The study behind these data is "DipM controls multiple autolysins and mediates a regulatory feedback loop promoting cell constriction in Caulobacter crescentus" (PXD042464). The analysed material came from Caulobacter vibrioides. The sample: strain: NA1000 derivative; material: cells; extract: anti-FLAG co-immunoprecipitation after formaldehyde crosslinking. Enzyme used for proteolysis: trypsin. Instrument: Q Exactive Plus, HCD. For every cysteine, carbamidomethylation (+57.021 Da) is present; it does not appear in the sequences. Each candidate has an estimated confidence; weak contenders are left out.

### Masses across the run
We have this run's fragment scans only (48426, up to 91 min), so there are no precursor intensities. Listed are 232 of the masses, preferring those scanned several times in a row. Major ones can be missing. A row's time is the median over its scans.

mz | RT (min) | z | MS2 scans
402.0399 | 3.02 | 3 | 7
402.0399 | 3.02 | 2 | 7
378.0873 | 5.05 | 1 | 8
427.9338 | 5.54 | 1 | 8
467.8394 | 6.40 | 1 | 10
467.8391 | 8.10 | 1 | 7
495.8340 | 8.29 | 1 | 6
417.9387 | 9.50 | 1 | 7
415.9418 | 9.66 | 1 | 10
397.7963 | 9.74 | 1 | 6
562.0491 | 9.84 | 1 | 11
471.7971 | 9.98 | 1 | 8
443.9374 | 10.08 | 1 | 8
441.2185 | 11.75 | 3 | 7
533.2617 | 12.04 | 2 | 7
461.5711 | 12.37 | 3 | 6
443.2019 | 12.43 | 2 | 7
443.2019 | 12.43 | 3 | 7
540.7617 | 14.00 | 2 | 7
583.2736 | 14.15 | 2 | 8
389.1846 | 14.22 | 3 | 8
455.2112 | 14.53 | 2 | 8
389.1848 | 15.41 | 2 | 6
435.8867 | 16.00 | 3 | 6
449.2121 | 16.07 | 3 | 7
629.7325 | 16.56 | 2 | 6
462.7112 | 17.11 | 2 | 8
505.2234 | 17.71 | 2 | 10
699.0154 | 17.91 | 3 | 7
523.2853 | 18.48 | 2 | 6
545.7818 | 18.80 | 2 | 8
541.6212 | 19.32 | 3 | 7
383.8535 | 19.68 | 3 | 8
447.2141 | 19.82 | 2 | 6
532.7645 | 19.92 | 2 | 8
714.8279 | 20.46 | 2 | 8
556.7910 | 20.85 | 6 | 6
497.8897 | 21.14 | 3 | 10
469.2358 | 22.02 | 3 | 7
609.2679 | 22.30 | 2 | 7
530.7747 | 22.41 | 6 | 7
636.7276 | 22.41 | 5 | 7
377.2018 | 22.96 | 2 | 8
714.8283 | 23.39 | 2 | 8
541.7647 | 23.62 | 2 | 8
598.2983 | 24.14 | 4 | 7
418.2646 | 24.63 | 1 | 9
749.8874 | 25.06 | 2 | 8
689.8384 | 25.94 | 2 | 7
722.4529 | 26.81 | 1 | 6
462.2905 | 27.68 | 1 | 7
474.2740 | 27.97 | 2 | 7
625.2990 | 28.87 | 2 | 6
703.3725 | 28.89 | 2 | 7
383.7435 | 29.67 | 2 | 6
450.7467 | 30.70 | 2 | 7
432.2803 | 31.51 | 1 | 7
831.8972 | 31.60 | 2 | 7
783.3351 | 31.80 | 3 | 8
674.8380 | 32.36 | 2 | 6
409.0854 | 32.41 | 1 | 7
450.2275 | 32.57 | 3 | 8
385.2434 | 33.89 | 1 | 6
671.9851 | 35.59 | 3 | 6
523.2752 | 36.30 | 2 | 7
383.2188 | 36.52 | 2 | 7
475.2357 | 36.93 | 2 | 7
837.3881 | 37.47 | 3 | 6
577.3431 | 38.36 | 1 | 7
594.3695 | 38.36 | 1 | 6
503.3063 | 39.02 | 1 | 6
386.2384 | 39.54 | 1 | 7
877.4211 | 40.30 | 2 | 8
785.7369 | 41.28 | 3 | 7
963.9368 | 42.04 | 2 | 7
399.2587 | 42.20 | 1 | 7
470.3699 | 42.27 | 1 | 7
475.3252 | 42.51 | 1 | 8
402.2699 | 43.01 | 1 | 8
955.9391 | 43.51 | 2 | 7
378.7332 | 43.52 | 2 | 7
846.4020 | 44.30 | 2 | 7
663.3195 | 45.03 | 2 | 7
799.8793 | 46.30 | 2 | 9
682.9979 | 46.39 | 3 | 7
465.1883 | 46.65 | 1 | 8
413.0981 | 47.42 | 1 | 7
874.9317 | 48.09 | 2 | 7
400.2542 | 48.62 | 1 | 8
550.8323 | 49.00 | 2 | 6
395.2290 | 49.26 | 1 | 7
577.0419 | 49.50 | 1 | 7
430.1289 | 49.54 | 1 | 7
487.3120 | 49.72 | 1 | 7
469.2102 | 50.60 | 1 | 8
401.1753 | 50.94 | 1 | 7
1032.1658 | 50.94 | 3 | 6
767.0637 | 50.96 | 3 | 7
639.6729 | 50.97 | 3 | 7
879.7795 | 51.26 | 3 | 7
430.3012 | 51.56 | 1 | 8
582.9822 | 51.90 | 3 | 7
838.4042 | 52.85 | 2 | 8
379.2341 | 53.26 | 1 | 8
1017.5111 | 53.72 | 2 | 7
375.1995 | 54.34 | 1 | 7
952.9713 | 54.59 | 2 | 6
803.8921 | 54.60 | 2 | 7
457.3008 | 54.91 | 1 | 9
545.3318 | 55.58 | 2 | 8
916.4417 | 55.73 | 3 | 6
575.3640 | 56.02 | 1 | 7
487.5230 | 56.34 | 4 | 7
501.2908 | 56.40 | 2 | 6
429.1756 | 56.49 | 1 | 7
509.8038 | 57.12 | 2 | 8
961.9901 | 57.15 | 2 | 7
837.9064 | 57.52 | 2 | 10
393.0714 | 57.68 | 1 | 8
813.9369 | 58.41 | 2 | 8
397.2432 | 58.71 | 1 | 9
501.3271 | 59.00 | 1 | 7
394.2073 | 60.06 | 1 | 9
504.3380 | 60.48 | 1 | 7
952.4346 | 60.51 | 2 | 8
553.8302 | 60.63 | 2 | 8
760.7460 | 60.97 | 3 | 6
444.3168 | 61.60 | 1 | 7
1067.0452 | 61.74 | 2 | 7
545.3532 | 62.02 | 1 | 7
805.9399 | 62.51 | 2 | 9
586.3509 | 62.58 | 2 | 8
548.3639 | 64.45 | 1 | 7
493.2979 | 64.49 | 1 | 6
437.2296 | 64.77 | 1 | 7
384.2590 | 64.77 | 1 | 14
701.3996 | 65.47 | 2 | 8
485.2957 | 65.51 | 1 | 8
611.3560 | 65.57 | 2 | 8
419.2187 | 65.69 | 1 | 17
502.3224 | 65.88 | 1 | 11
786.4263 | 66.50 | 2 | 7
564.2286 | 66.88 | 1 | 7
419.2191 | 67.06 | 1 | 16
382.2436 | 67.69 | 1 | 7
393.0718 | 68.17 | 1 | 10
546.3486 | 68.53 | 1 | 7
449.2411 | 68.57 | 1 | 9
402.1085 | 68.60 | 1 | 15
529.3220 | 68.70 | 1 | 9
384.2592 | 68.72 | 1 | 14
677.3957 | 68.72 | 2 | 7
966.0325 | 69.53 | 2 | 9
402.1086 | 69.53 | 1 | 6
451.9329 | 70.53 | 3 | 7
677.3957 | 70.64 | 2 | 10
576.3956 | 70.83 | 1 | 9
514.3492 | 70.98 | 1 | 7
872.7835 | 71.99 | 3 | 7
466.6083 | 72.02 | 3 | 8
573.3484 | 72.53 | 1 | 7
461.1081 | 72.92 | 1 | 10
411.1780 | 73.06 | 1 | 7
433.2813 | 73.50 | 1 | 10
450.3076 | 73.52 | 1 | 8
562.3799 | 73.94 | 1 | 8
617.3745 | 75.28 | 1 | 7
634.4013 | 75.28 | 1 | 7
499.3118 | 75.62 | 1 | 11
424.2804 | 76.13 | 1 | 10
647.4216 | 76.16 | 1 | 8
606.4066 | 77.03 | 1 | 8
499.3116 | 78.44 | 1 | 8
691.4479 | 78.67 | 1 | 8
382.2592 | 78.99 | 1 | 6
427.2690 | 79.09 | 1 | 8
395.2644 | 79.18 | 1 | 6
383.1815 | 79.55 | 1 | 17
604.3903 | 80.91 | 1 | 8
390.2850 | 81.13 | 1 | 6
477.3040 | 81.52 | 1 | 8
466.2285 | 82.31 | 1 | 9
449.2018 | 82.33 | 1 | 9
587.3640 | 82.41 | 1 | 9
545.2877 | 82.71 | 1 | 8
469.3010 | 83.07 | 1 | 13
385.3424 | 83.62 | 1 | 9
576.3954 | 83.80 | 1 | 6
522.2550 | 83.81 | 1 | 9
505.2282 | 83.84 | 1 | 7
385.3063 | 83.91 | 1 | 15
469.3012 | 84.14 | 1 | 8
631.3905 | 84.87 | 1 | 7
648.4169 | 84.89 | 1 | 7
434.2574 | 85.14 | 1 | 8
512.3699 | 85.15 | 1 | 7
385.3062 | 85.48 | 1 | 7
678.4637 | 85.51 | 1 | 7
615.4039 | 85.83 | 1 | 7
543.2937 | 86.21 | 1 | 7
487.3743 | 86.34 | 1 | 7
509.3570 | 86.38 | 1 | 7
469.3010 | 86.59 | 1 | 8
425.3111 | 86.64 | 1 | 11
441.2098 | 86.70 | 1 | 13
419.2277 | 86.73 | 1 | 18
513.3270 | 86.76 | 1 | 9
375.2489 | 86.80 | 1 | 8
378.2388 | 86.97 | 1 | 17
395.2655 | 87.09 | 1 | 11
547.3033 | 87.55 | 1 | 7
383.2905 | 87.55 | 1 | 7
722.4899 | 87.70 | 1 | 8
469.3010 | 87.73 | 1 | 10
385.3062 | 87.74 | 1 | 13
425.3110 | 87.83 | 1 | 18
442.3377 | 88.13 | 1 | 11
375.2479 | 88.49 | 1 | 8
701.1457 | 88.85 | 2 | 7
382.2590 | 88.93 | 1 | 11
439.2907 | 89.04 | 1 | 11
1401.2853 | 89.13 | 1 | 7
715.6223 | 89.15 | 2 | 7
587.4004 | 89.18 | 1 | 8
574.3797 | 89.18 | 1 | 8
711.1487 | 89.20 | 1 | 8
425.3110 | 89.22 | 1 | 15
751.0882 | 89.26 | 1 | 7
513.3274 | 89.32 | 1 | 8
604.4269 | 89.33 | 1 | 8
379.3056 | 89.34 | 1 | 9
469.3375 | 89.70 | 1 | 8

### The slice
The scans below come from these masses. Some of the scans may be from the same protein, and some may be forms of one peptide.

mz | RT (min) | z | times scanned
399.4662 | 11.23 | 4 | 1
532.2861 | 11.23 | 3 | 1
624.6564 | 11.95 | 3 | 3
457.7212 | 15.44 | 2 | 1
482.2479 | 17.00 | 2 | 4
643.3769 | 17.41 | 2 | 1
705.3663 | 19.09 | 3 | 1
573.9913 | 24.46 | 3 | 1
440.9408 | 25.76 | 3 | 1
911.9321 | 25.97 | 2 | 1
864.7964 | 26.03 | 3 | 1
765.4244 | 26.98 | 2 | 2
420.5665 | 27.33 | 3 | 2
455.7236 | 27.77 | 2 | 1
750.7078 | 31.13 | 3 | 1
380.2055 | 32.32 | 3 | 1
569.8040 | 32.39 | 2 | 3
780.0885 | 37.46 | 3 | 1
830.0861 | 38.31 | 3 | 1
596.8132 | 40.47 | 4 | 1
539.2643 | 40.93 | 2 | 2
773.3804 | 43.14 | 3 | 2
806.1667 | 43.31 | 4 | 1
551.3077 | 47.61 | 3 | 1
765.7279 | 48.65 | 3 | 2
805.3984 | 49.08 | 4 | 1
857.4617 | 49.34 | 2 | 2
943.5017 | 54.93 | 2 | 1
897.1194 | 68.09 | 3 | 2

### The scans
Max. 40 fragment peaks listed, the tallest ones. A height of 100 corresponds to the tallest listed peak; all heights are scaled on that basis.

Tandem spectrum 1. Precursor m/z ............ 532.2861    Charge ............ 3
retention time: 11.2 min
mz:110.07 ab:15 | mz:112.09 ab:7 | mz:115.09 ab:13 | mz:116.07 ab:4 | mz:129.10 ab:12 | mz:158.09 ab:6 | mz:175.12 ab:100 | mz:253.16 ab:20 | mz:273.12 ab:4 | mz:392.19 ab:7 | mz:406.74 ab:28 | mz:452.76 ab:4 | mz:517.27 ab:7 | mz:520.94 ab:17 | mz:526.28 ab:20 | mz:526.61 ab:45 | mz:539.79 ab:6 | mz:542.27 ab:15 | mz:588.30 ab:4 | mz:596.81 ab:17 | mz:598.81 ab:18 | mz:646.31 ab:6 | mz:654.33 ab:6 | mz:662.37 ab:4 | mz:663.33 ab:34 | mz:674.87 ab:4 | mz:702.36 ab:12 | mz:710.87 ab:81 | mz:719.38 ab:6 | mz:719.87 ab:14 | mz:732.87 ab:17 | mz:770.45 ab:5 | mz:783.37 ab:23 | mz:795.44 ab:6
First choice: IRELGSRHENLDR
Match confidence: very strong
Protein: DUF465 domain-containing protein (CCNA_03400, A0A0H3CD62)
Annotated peaks:
175.12  y1
517.27  y4
646.31  y5
783.37  y6
392.19  y6(2+)
542.27  y9(2+)
598.81  y10(2+)
663.33  y11(2+)
406.74  b7(2+)
539.79  b9(2+)
596.81  b10(2+)
710.87  b12(2+)
158.09  y1-NH3
273.12  y2-NH3
654.33  y11-H2O(2+)
732.87  y12-NH3(2+)
253.16  b2-NH3
795.44  b7-NH3
588.30  b10-NH3(2+)
702.36  b12-NH3(2+)
526.28  precursor-H2O(3+)
526.61  precursor-NH3(3+)
110.07  imm. H
112.09  imm. R-NH3

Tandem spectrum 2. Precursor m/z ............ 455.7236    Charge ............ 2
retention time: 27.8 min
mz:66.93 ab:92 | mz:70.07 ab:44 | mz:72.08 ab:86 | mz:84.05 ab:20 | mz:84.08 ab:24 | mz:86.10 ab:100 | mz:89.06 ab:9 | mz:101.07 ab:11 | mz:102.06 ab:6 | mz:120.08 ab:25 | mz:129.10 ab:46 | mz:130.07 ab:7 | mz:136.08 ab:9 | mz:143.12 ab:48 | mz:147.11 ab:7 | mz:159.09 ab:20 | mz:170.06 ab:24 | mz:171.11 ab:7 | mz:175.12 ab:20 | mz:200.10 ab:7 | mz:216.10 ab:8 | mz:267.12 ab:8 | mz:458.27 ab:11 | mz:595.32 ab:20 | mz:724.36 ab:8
First choice: WEGYSIR
Match confidence: moderate
Protein: TonB-dependent outer membrane receptor (CCNA_01738, A0A0H3C848), if the peptide is right
Annotated peaks:
175.12  y1
595.32  y5
724.36  y6
84.05  imm. E-H2O
86.10  imm. L/I
102.06  imm. E
136.08  imm. Y
159.09  imm. W

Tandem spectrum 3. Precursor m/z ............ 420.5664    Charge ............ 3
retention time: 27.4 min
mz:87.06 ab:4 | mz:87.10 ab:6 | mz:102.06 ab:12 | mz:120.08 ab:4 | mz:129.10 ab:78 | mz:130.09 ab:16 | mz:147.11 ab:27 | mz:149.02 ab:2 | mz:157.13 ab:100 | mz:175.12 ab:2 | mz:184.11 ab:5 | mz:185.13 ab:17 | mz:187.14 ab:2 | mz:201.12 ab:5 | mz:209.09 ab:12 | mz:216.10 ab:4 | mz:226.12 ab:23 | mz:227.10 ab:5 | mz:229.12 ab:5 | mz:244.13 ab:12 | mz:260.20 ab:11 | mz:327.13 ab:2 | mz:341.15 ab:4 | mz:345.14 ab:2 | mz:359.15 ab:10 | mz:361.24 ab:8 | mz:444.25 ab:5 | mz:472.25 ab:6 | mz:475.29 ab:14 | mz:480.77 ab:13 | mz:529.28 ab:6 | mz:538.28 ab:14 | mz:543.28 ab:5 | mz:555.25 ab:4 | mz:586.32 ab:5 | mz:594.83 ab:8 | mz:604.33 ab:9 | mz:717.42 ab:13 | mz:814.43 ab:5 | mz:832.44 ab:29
First choice: ALDKDLENTLK
Match confidence: very strong
Protein: ATP synthase subunit alpha (atpA, B8H5I2)
Annotated peaks:
147.11  y1
260.20  y2
361.24  y3
475.29  y4
604.33  y5
717.42  y6
832.44  y7
480.77  y8(2+)
538.28  y9(2+)
594.83  y10(2+)
185.13  b2
543.28  b5
129.10  y1-H2O
130.09  y1-NH3
586.32  y5-H2O
814.43  y7-H2O
529.28  y9-H2O(2+)
157.13  a2
201.12  int(LD-CO)
216.10  int(NT)
229.12  int(LD)
244.13  int(DK)
327.13  int(ENT-H2O)
345.14  int(ENT)
359.15  int(DKD)
87.06  imm. N
102.06  imm. E

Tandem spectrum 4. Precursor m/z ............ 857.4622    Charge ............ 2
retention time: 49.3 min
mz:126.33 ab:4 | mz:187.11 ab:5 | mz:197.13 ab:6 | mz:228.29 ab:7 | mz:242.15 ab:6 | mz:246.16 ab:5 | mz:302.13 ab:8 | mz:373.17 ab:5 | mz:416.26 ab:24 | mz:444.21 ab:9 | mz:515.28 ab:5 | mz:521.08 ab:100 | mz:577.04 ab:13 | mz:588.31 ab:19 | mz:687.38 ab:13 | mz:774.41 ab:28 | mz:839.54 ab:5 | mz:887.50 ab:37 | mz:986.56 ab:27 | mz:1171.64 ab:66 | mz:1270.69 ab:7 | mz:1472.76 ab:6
First choice: AAVSDVGQVLSVGDGIAR
Match confidence: very strong
Protein: ATP synthase subunit alpha (atpA, B8H5I2)
Annotated peaks:
246.16  y2
416.26  y4
588.31  y6
687.38  y7
774.41  y8
887.50  y9
986.56  y10
1171.64  y12
1270.69  y13
1472.76  y15
242.15  b3
444.21  b5
187.11  int(VS)
302.13  int(VSD)
373.17  int(AVSD)

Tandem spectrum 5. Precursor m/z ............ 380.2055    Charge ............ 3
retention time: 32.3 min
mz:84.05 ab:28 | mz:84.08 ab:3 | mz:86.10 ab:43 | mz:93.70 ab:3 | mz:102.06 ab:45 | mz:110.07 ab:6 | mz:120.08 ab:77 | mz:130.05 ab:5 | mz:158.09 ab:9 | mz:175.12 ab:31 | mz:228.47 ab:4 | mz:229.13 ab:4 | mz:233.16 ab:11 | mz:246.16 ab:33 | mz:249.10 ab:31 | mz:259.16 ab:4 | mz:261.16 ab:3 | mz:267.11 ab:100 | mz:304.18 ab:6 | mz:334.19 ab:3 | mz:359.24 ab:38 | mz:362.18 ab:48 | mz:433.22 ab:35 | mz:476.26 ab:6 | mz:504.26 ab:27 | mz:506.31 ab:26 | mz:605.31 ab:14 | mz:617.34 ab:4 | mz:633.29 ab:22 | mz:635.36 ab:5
First choice: RFEAEFLAR
Match confidence: very strong
Protein: ATP synthase subunit alpha (atpA, B8H5I2)
Annotated peaks:
175.12  y1
246.16  y2
359.24  y3
506.31  y4
635.36  y5
304.18  b2
433.22  b3
504.26  b4
633.29  b5
158.09  y1-NH3
229.13  y2-NH3
617.34  y5-H2O
476.26  a4
605.31  a5
233.16  int(FL-CO)
261.16  int(FL)
84.05  imm. E-H2O
86.10  imm. L/I
102.06  imm. E
120.08  imm. F

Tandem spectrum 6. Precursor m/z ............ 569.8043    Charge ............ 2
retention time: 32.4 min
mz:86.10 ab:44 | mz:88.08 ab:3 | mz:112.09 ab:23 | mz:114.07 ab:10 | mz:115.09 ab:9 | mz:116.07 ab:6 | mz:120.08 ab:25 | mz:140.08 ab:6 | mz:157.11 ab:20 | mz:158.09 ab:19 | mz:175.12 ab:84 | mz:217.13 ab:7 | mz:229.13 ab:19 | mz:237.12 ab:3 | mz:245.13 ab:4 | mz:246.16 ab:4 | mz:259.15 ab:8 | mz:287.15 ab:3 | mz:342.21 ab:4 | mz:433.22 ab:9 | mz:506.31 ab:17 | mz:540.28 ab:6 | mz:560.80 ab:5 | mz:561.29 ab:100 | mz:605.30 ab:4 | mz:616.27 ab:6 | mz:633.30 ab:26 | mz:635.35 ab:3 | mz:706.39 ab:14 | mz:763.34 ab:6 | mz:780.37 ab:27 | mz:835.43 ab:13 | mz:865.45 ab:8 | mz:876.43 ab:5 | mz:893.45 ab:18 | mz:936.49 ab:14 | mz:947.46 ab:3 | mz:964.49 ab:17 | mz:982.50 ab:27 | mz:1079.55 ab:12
The same neutral mass as scan 5, in a different charge state and at about the same time. Shared peaks include that scan's b3, b5, y1, y2, y4 and y5.
First choice: RFEAEFLAR
Match confidence: very strong
Protein: ATP synthase subunit alpha (atpA, B8H5I2)
Annotated peaks:
175.12  y1
246.16  y2
506.31  y4
635.35  y5
706.39  y6
835.43  y7
982.50  y8
433.22  b3
633.30  b5
780.37  b6
893.45  b7
964.49  b8
157.11  y1-H2O
158.09  y1-NH3
229.13  y2-NH3
342.21  y3-NH3
287.15  b2-NH3
616.27  b5-NH3
763.34  b6-NH3
876.43  b7-NH3
947.46  b8-NH3
605.30  a5
865.45  a7
936.49  a8
560.80  precursor-H2O(2+)
561.29  precursor-NH3(2+)
86.10  imm. L/I
112.09  imm. R-NH3
120.08  imm. F

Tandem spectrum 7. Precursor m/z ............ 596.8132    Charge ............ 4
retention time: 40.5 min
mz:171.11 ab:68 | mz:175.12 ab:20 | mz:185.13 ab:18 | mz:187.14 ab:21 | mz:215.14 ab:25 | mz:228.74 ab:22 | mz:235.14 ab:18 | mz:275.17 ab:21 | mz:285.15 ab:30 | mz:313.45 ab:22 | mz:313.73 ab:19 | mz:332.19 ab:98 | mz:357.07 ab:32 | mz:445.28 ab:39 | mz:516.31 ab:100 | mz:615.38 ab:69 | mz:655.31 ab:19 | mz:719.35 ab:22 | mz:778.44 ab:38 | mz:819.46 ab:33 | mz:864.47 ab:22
First choice: AVNAGKDESAKLYCVYVAIGQK
Match confidence: strong
Protein: ATP synthase subunit alpha (atpA, B8H5I2)
Annotated peaks:
275.17  y2
332.19  y3
445.28  y4
516.31  y5
615.38  y6
778.44  y7
171.11  b2
285.15  b3
185.13  int(AI)

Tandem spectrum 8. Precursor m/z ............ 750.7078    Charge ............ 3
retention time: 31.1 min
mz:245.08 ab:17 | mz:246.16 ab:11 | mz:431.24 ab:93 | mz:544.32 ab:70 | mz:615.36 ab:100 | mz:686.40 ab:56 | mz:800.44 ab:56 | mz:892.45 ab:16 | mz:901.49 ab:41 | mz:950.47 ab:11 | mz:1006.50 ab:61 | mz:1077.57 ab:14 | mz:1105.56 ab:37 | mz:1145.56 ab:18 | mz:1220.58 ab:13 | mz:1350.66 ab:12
First choice: ASLRVDSYGGVDETNAAIGQAR
Match confidence: very strong
Protein: Corrinoid adenosyltransferase (CCNA_00766, A0A0H3C685)
Annotated peaks:
246.16  y2
431.24  y4
544.32  y5
615.36  y6
686.40  y7
800.44  y8
901.49  y9
1145.56  y11
892.45  b8
1006.50  b10
1105.56  b11
1220.58  b12
1077.57  a11
245.08  int(DE)

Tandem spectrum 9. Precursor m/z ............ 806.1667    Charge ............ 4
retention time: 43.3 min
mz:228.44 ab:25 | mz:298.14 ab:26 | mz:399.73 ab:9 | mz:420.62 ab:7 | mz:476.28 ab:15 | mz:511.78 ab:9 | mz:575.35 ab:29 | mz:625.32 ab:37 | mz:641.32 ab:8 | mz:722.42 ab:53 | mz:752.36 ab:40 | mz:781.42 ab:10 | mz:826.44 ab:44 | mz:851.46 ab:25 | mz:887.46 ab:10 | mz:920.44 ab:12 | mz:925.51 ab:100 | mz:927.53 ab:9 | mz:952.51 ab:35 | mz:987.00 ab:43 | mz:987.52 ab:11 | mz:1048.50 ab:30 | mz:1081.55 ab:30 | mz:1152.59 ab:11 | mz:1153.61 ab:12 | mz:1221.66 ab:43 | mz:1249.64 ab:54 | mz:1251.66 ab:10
First choice: GVGDRELVVPAQPKDPDAQPAETEFVTISR
Match confidence: very strong
Protein: Pseudouridine synthase (CCNA_02059, A0A0H3C9P6)
Annotated peaks:
476.28  y4
575.35  y5
722.42  y6
851.46  y7
952.51  y8
1081.55  y9
1152.59  y10
1249.64  y11
625.32  y11(2+)
826.44  b8
925.51  b9
511.78  b10(2+)
1221.66  b12
781.42  b15(2+)
887.46  b17(2+)
987.00  b19(2+)
987.52  b28(3+)
298.14  int(PAE)

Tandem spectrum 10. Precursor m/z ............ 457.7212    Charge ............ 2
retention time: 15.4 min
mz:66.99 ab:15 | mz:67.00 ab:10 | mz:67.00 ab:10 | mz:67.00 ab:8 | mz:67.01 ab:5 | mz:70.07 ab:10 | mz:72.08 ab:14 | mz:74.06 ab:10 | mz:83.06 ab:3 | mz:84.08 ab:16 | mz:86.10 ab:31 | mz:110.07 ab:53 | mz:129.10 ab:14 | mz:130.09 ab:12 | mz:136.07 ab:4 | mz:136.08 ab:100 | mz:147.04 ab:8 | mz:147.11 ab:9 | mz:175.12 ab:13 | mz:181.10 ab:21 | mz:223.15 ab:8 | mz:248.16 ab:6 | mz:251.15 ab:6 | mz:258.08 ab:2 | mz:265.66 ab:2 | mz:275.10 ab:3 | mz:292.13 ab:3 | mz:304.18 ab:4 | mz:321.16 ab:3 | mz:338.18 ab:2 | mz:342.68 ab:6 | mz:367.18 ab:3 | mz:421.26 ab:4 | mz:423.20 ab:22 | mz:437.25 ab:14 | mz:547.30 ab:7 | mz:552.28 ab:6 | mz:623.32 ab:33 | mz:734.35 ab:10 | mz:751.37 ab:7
First choice: YQADVYR
Match confidence: very strong
Protein: 3-mercaptopyruvate sulfurtransferase (CCNA_01492, A0A0H3C879)
Annotated peaks:
175.12  y1
338.18  y2
437.25  y3
552.28  y4
623.32  y5
751.37  y6
292.13  b2
321.16  y2-NH3
734.35  y6-NH3
367.18  y6-H2O(2+)
275.10  b2-NH3
72.08  imm. V
136.08  imm. Y

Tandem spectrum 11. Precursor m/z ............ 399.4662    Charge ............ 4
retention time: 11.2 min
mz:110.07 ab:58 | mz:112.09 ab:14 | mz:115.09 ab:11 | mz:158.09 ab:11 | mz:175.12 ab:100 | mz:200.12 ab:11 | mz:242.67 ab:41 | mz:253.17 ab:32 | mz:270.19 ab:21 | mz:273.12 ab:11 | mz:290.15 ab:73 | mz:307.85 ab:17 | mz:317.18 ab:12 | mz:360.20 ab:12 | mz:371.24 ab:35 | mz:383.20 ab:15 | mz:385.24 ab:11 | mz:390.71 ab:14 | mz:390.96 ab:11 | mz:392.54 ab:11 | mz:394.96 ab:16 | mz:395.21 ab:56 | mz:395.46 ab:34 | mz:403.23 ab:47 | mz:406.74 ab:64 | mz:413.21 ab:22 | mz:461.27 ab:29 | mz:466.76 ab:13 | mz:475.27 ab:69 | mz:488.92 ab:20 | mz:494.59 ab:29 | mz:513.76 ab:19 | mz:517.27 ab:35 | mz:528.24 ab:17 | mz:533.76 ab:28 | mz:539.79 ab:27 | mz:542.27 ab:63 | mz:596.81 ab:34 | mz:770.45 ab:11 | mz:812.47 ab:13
The same neutral mass as scan 1, at another charge and at about the same time. Recurring here: that scan's b7(2+), b9(2+), b10(2+), y1, y4 and y9(2+).
First choice: IRELGSRHENLDR
Match confidence: very strong
Protein: DUF465 domain-containing protein (CCNA_03400, A0A0H3CD62)
Annotated peaks:
175.12  y1
290.15  y2
403.23  y3
517.27  y4
513.76  y8(2+)
542.27  y9(2+)
494.59  y12(3+)
270.19  b2
200.12  b3(2+)
812.47  b7
406.74  b7(2+)
475.27  b8(2+)
317.18  b8(3+)
539.79  b9(2+)
360.20  b9(3+)
596.81  b10(2+)
158.09  y1-NH3
273.12  y2-NH3
533.76  y9-NH3(2+)
253.17  b2-NH3
466.76  b8-NH3(2+)
371.24  a3
394.96  precursor-H2O(4+)
395.21  precursor-NH3(4+)
110.07  imm. H
112.09  imm. R-NH3
395.46  precursor-NH3(4+)+i

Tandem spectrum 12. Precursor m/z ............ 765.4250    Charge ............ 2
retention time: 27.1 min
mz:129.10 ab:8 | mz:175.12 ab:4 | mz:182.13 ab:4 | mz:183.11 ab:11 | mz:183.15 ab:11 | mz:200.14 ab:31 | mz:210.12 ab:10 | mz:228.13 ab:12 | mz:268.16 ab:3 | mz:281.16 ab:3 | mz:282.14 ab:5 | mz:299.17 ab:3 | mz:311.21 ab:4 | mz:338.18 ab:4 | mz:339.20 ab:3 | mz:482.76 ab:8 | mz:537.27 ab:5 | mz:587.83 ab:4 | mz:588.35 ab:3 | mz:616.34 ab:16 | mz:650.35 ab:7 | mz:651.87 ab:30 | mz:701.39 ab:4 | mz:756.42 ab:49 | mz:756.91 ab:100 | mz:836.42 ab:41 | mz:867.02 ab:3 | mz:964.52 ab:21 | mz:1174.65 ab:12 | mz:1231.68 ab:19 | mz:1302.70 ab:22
First choice: QVAGPIKGELAQYR
Match confidence: very strong
Protein: ATP synthase subunit alpha (atpA, B8H5I2)
Annotated peaks:
175.12  y1
338.18  y2
537.27  y4
650.35  y5
836.42  y7
964.52  y8
482.76  y8(2+)
1174.65  y10
587.83  y10(2+)
1231.68  y11
616.34  y11(2+)
1302.70  y12
651.87  y12(2+)
701.39  y13(2+)
228.13  b2
299.17  b3
210.12  b2-H2O
281.16  b3-H2O
282.14  b3-NH3
339.20  b7-NH3(2+)
200.14  a2
756.42  precursor-H2O(2+)
756.91  precursor-NH3(2+)

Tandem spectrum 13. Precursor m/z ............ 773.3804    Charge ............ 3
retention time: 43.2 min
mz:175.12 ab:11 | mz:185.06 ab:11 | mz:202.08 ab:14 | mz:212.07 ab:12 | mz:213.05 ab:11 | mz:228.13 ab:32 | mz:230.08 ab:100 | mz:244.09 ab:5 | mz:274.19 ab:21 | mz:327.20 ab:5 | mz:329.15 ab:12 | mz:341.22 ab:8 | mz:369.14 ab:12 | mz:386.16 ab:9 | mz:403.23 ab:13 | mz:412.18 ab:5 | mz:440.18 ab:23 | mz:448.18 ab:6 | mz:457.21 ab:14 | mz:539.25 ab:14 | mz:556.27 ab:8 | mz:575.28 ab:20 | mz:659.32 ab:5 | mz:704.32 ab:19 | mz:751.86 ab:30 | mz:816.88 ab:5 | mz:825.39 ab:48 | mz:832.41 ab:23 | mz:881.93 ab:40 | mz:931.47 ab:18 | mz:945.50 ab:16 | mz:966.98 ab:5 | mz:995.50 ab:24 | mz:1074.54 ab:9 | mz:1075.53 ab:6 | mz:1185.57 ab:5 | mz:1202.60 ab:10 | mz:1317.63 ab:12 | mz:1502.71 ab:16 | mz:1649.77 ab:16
First choice: DNVGAVIFGQDQEIKEGDEVR
Match confidence: very strong
Protein: ATP synthase subunit alpha (atpA, B8H5I2)
Annotated peaks:
175.12  y1
274.19  y2
403.23  y3
575.28  y5
704.32  y6
832.41  y7
945.50  y8
1074.54  y9
1202.60  y10
1317.63  y11
659.32  y11(2+)
1502.71  y13
751.86  y13(2+)
1649.77  y14
825.39  y14(2+)
881.93  y15(2+)
931.47  y16(2+)
966.98  y17(2+)
995.50  y18(2+)
230.08  b2
329.15  b3
386.16  b4
457.21  b5
556.27  b6
1185.57  y10-NH3
816.88  y14-NH3(2+)
212.07  b2-H2O
213.05  b2-NH3
369.14  b4-NH3
440.18  b5-NH3
539.25  b6-NH3
202.08  a2
228.13  int(VGA)
244.09  int(QD)
327.20  int(VGAV)
341.22  int(GAVI)
448.18  int(FGQD)

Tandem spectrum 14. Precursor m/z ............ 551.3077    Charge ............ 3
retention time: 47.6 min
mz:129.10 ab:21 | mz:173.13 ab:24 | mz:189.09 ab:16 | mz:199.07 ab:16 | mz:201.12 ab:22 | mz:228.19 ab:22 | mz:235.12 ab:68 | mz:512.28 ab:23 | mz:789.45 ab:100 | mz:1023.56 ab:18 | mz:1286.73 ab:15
First choice: ESIVTVPHPVFGEIK
Match confidence: weak
Protein: CoA-transferase family III protein (CCNA_03677, A0A0H3CE04), if the peptide is right
Annotated peaks:
789.45  y7
1023.56  y9
512.28  y9(2+)
129.10  y1-H2O
199.07  b2-H2O
189.09  a2
173.13  int(SI-CO)
201.12  int(SI)
235.12  int(PH)

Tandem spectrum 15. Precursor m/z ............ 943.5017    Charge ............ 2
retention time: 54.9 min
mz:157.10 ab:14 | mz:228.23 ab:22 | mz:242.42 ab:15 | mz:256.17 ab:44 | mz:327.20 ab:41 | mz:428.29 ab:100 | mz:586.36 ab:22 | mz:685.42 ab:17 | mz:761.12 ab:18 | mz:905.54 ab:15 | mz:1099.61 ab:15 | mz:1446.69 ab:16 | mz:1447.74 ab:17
First choice: GVVALSEMDGEIVGTPAIK
Match confidence: strong
Protein: Corrinoid adenosyltransferase (CCNA_00766, A0A0H3C685)
Annotated peaks:
428.29  y4
586.36  y6
685.42  y7
1099.61  y11
157.10  b2
256.17  b3
327.20  b4

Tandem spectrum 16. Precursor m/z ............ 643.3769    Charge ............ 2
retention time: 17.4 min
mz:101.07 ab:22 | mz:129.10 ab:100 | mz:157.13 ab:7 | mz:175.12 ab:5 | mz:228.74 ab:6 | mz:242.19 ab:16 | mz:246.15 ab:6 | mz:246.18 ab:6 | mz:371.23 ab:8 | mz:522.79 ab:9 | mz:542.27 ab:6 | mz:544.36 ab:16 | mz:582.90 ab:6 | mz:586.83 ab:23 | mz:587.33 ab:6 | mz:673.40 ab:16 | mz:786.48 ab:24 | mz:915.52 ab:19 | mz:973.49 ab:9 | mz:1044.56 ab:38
First choice: LKEEIEGLKAR
Match confidence: very strong
Protein: DUF465 domain-containing protein (CCNA_03400, A0A0H3CD62)
Annotated peaks:
175.12  y1
246.15  y2
544.36  y5
673.40  y6
786.48  y7
915.52  y8
1044.56  y9
522.79  y9(2+)
586.83  y10(2+)
242.19  b2
371.23  b3

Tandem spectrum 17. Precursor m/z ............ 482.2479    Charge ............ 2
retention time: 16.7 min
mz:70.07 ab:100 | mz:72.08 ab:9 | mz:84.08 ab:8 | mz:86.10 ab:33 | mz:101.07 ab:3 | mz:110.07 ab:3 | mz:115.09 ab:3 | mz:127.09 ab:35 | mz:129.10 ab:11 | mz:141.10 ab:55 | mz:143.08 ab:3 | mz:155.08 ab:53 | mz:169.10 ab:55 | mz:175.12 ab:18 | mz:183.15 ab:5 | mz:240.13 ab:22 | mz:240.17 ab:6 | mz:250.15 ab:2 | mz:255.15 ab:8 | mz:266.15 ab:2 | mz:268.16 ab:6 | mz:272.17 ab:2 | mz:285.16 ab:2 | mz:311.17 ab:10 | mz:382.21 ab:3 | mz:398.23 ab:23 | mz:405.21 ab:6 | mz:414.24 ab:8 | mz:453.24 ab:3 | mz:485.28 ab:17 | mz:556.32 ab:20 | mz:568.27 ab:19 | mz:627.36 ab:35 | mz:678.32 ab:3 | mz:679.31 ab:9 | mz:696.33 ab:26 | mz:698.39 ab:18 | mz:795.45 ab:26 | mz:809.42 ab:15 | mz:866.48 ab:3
First choice: GPIQYTER
Match confidence: very strong
Protein: ATP synthase subunit alpha (atpA, B8H5I2)
Annotated peaks:
175.12  y1
405.21  y3
568.27  y4
696.33  y5
809.42  y6
155.08  b2
268.16  b3
678.32  y5-H2O
679.31  y5-NH3
250.15  b3-H2O
127.09  a2
240.17  a3
70.07  imm. P
86.10  imm. L/I
101.07  imm. Q

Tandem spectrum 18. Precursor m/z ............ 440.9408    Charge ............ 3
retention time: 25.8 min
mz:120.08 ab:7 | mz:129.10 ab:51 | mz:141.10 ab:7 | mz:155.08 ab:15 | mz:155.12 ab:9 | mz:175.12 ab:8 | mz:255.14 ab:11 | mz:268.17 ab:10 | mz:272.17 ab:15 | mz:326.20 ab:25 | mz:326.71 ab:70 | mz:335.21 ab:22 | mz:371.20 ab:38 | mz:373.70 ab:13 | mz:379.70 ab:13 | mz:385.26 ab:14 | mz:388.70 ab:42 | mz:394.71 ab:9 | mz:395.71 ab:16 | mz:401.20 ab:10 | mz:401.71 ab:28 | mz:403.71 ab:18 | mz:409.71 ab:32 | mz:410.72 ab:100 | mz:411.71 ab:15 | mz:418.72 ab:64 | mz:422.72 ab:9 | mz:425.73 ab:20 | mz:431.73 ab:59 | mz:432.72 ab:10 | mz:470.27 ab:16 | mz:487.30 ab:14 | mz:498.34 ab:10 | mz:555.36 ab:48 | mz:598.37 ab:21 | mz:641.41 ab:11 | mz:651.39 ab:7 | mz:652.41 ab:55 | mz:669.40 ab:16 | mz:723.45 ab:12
First choice: RVDVKAPGIIPR
Match confidence: very strong
Protein: ATP synthase subunit alpha (atpA, B8H5I2)
Annotated peaks:
175.12  y1
272.17  y2
385.26  y3
498.34  y4
555.36  y5
652.41  y6
326.71  y6(2+)
723.45  y7
371.20  b3
470.27  b4
598.37  b5
669.40  b6
335.21  b6(2+)
255.14  y2-NH3
120.08  b2-NH3(2+)
651.39  b6-H2O
326.20  b6-H2O(2+)
641.41  a6
155.08  int(PG)
268.17  int(PGI)

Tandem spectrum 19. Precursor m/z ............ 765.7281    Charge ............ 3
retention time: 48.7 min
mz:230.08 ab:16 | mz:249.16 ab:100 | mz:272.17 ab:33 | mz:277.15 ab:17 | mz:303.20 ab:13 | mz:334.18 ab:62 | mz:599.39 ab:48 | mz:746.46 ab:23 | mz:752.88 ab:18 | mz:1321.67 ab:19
First choice: IYGLDNVQAGEM[Oxidation]LEFPKAGVK
Match confidence: strong
Protein: ATP synthase subunit alpha (atpA, B8H5I2)
Annotated peaks:
303.20  y3
599.39  y6
746.46  y7
1321.67  y12
277.15  b2
334.18  b3
249.16  a2
230.08  int(DN)

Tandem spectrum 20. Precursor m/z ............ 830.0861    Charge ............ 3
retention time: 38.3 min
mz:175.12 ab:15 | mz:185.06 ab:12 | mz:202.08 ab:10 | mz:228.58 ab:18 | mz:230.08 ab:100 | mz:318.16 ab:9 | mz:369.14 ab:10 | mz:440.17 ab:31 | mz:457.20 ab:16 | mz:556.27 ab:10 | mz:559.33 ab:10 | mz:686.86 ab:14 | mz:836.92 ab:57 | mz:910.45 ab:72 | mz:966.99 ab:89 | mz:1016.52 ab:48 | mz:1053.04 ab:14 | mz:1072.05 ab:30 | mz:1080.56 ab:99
First choice: DNVGAVIFGQDQEIK[Methyl]EGDEVRR
Match confidence: very weak
Not ruled out: DNVGAVIFGQDQEIKEGD[Methyl]EVRR, very weak; DNVGAVIFGQDQE[Methyl]IKEGDEVRR, very weak; DNVGAVIFGQDQEIKE[Methyl]GDEVRR, very weak
Positional isomers that this scan does not fully resolve.
Protein: ATP synthase subunit alpha (atpA, B8H5I2), if the peptide is right
Annotated peaks under the best match:
175.12  y1
559.33  y4
686.86  y11(2+)
836.92  y14(2+)
910.45  y15(2+)
966.99  y16(2+)
1016.52  y17(2+)
1080.56  y19(2+)
230.08  b2
457.20  b5
556.27  b6
1072.05  y19-NH3(2+)
369.14  b4-NH3
440.17  b5-NH3
202.08  a2

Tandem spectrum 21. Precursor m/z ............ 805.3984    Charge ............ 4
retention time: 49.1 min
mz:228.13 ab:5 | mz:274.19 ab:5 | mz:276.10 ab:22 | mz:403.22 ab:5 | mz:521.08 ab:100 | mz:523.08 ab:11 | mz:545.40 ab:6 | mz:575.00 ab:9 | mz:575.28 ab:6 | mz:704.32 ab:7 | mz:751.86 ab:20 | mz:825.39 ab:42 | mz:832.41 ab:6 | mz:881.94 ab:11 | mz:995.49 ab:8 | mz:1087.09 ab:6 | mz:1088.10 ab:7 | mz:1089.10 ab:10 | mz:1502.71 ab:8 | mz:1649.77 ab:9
Compared with scan 13, this peptide measures about 900.45 Da heavier. Shared peaks include scan 13's y6, y7, y13, y13(2+), y14, y14(2+), y15(2+) and y18(2+).
First choice: GM[Oxidation]ALNLERDNVGAVIFGQDQEIKEGDEVR
Match confidence: strong
Protein: ATP synthase subunit alpha (atpA, B8H5I2)
Annotated peaks:
274.19  y2
403.22  y3
575.28  y5
704.32  y6
832.41  y7
1502.71  y13
751.86  y13(2+)
1649.77  y14
825.39  y14(2+)
881.94  y15(2+)
995.49  y18(2+)
276.10  b3
228.13  int(LN)

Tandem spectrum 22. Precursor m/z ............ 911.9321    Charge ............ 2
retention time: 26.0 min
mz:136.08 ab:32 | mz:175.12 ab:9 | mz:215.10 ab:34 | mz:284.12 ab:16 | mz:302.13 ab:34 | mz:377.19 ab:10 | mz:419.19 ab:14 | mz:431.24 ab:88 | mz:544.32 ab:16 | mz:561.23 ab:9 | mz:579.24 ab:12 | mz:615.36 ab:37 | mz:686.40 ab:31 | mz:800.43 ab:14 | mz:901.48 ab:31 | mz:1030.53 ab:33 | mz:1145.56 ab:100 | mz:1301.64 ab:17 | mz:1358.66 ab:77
Against scan 8, this peptide measures about 427.25 Da lighter. Shared peaks include that scan's y4, y5, y6, y7, y8, y9 and y11. Moved by the same mass: scan 8's b10 to 579.24 (b6 here).
First choice: VDSYGGVDETNAAIGQAR
Match confidence: very strong
Protein: Corrinoid adenosyltransferase (CCNA_00766, A0A0H3C685)
Annotated peaks:
175.12  y1
431.24  y4
544.32  y5
615.36  y6
686.40  y7
800.43  y8
901.48  y9
1030.53  y10
1145.56  y11
1301.64  y13
1358.66  y14
215.10  b2
302.13  b3
579.24  b6
284.12  b3-H2O
561.23  b6-H2O
136.08  imm. Y

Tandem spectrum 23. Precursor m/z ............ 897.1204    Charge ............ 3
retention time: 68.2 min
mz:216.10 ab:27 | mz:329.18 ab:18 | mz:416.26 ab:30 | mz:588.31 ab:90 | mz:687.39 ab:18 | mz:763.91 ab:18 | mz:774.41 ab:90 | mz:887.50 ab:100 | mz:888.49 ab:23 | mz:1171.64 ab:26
Relative to scan 4, the neutral mass is about 975.43 Da heavier. Recurring here: scan 4's y4, y6, y7, y8, y9 and y12.
First choice: SQIANFGEEAAVSDVGQVLSVGDGIAR
Match confidence: strong
Protein: ATP synthase subunit alpha (atpA, B8H5I2)
Annotated peaks:
416.26  y4
588.31  y6
687.39  y7
774.41  y8
887.50  y9
1171.64  y12
216.10  b2
329.18  b3

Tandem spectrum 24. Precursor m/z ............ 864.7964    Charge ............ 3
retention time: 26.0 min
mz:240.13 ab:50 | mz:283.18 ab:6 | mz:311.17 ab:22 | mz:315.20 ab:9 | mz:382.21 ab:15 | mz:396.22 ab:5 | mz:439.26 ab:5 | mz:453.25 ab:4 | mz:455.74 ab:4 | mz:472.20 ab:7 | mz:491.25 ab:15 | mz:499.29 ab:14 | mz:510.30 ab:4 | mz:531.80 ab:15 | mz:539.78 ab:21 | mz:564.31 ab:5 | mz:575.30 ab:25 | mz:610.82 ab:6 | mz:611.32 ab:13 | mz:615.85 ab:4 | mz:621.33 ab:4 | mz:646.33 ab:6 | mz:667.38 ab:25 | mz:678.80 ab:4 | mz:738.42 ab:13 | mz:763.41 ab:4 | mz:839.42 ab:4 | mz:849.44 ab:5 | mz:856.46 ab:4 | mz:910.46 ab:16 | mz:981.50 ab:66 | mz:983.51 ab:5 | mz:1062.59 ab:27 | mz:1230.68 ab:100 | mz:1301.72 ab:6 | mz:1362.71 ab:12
First choice: AAEAEKPAAAAPAAAAPAPVQAPAPSPAK
Match confidence: very strong
Protein: Uncharacterized protein (CCNA_00729, A0A0H3C7N4)
Annotated peaks:
315.20  y3
499.29  y5
667.38  y7
738.42  y8
1062.59  y11
531.80  y11(2+)
1230.68  y13
615.85  y13(2+)
1301.72  y14
472.20  b5
839.42  b9
910.46  b10
455.74  b10(2+)
981.50  b11
491.25  b11(2+)
539.78  b12(2+)
575.30  b13(2+)
610.82  b14(2+)
646.33  b15(2+)
1362.71  b16
849.44  y9-NH3
240.13  int(PAA)
311.17  int(PAAA)
382.21  int(PAAAA)
396.22  int(APVQ)
564.31  int(PAPVQA)

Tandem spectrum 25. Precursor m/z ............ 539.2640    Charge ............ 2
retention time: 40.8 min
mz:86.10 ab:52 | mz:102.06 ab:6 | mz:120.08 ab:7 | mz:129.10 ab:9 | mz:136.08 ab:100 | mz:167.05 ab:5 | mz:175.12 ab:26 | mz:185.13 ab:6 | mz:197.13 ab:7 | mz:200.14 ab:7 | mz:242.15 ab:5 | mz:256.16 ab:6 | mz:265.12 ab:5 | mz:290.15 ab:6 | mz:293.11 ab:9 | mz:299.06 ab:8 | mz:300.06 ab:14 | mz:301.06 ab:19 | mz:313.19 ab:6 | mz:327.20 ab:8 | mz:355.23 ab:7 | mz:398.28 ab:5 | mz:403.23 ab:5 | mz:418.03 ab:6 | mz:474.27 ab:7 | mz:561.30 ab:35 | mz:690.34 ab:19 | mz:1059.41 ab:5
First choice: [Gln->pyro-Glu]-QLYESALDR
Match confidence: very strong
Protein: CarD-family transcriptional regulator (CCNA_00690, A0A0H3C7K7)
Annotated peaks:
175.12  y1
290.15  y2
403.23  y3
474.27  y4
561.30  y5
690.34  y6
197.13  a2
185.13  int(AL)
265.12  int(YE-CO)
293.11  int(YE)
86.10  imm. L/I
102.06  imm. E
136.08  imm. Y

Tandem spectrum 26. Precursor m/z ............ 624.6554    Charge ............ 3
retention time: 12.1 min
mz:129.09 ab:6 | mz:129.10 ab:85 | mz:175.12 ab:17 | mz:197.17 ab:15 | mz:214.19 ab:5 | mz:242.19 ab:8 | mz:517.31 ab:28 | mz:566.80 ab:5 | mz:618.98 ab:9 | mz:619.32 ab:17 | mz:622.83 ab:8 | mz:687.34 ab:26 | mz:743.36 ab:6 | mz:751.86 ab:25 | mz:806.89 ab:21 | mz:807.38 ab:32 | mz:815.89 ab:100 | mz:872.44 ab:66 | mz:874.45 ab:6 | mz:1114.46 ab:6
First choice: KIQEETNRPGSDGTALR
Match confidence: strong
Protein: DUF465 domain-containing protein (CCNA_03400, A0A0H3CD62)
Annotated peaks:
175.12  y1
517.31  y5
622.83  y12(2+)
687.34  y13(2+)
751.86  y14(2+)
815.89  y15(2+)
872.44  y16(2+)
242.19  b2
743.36  y14-NH3(2+)
806.89  y15-H2O(2+)
807.38  y15-NH3(2+)
214.19  a2
618.98  precursor-NH3(3+)
619.32  precursor-NH3(3+)+i

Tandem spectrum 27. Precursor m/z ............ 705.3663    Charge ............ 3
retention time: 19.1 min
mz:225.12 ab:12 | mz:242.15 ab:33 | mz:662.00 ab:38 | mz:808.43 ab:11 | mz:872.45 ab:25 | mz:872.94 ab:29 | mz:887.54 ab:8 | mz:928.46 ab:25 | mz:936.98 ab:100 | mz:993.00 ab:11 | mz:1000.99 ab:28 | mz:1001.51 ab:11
First choice: IQEETNRPGSDGTALRELK
Match confidence: weak
Protein: DUF465 domain-containing protein (CCNA_03400, A0A0H3CD62), if the peptide is right
Annotated peaks:
887.54  y8
872.45  y16(2+)
936.98  y17(2+)
1000.99  y18(2+)
242.15  b2
928.46  y17-NH3(2+)
225.12  b2-NH3

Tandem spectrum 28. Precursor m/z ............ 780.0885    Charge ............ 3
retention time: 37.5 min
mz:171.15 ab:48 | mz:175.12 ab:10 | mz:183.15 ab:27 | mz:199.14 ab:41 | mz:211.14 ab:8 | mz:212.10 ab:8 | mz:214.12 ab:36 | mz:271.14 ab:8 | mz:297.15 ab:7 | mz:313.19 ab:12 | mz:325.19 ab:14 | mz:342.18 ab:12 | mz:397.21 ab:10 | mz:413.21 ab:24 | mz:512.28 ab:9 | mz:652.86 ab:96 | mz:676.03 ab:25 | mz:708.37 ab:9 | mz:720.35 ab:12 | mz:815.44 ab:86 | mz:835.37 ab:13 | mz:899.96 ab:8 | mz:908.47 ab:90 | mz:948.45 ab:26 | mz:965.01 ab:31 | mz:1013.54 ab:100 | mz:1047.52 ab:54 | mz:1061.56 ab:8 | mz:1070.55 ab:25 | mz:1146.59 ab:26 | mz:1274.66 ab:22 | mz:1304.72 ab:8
First choice: VVNPLGEPIDGKGPIQYTERR
Match confidence: strong
Protein: ATP synthase subunit alpha (atpA, B8H5I2)
Annotated peaks:
175.12  y1
652.86  y11(2+)
815.44  y14(2+)
908.47  y16(2+)
965.01  y17(2+)
1013.54  y18(2+)
676.03  y18(3+)
1070.55  y19(2+)
199.14  b2
313.19  b3
899.96  y16-NH3(2+)
1061.56  y19-H2O(2+)
171.15  a2
183.15  int(PL-CO)
211.14  int(PL)
212.10  int(NP)
214.12  int(VN)
325.19  int(NPL)
397.21  int(PLGE)

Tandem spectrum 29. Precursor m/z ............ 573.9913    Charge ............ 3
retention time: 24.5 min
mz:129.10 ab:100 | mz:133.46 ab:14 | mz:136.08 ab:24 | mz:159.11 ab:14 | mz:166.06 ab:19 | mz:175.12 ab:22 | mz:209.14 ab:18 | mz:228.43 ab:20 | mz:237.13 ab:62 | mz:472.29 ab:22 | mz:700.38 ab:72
First choice: VHVVTADAVKPMPVTR
Match confidence: strong
Protein: Uncharacterized protein (CCNA_00729, A0A0H3C7N4)
Annotated peaks:
175.12  y1
472.29  y4
700.38  y6
237.13  b2
209.14  a2

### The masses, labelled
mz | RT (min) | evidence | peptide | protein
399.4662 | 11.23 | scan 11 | IRELGSRHENLDR | DUF465 domain-containing protein (A0A0H3CD62)
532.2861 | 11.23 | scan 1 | IRELGSRHENLDR | DUF465 domain-containing protein (A0A0H3CD62)
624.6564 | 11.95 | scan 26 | KIQEETNRPGSDGTALR | DUF465 domain-containing protein (A0A0H3CD62)
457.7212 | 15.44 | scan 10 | YQADVYR | 3-mercaptopyruvate sulfurtransferase (A0A0H3C879)
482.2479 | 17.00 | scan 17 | GPIQYTER | atpA
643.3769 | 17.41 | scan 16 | LKEEIEGLKAR | DUF465 domain-containing protein (A0A0H3CD62)
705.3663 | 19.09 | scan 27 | IQEETNRPGSDGTALRELK (uncertain) | DUF465 domain-containing protein (A0A0H3CD62), if the peptide is right
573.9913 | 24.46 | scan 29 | VHVVTADAVKPMPVTR | Uncharacterized protein (A0A0H3C7N4)
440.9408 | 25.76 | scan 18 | RVDVKAPGIIPR | atpA
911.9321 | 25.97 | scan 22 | VDSYGGVDETNAAIGQAR | Corrinoid adenosyltransferase (A0A0H3C685)
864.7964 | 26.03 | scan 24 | AAEAEKPAAAAPAAAAPAPVQAPAPSPAK | Uncharacterized protein (A0A0H3C7N4)
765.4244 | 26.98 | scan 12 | QVAGPIKGELAQYR | atpA
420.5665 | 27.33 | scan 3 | ALDKDLENTLK | atpA
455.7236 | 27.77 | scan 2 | WEGYSIR (uncertain) | TonB-dependent outer membrane receptor (A0A0H3C848), if the peptide is right
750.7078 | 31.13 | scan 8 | ASLRVDSYGGVDETNAAIGQAR | Corrinoid adenosyltransferase (A0A0H3C685)
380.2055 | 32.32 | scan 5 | RFEAEFLAR | atpA
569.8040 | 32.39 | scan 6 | RFEAEFLAR | atpA
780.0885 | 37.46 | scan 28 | VVNPLGEPIDGKGPIQYTERR | atpA
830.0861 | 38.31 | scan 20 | DNVGAVIFGQDQEIK[Methyl]EGDEVRR (only a guess) | atpA, if the peptide is right
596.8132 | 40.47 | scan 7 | AVNAGKDESAKLYCVYVAIGQK | atpA
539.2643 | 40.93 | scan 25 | [Gln->pyro-Glu]-QLYESALDR | CarD-family transcriptional regulator (A0A0H3C7K7)
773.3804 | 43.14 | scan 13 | DNVGAVIFGQDQEIKEGDEVR | atpA
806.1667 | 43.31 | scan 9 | GVGDRELVVPAQPKDPDAQPAETEFVTISR | Pseudouridine synthase (A0A0H3C9P6)
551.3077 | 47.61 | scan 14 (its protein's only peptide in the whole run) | ESIVTVPHPVFGEIK (uncertain) | CoA-transferase family III protein (A0A0H3CE04), if the peptide is right (rests on one peptide)
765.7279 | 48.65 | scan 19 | IYGLDNVQAGEM[Oxidation]LEFPKAGVK | atpA
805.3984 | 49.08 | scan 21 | GM[Oxidation]ALNLERDNVGAVIFGQDQEIKEGDEVR | atpA
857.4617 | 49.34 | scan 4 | AAVSDVGQVLSVGDGIAR | atpA
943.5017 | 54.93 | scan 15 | GVVALSEMDGEIVGTPAIK | Corrinoid adenosyltransferase (A0A0H3C685)
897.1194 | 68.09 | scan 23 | SQIANFGEEAAVSDVGQVLSVGDGIAR | atpA

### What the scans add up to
- Scans 1, 11, 16 and 26: 3 peptides of DUF465 domain-containing protein (CCNA_03400, A0A0H3CD62). These scans cover residues 7-36 and 45-55 of its 57 residues. Scan 27 may belong here too.
- Scans 3, 4, 5, 6, 7, 12, 13, 17, 18, 19, 21, 23 and 28: 12 peptides of ATP synthase subunit alpha (atpA, B8H5I2). These scans cover residues 14-90, 108-140, 189-210, 386-399, 464-472 and 489-499 of its 510 residues. Scan 20 may belong here too.
- Scans 8, 15 and 22: 3 peptides of Corrinoid adenosyltransferase (CCNA_00766, A0A0H3C685). These scans cover residues 28-49 and 142-160 of its 192 residues.
- Scans 24 and 29: 2 peptides of Uncharacterized protein (CCNA_00729, A0A0H3C7N4). These scans cover residues 127-142 and 155-183 of its 434 residues.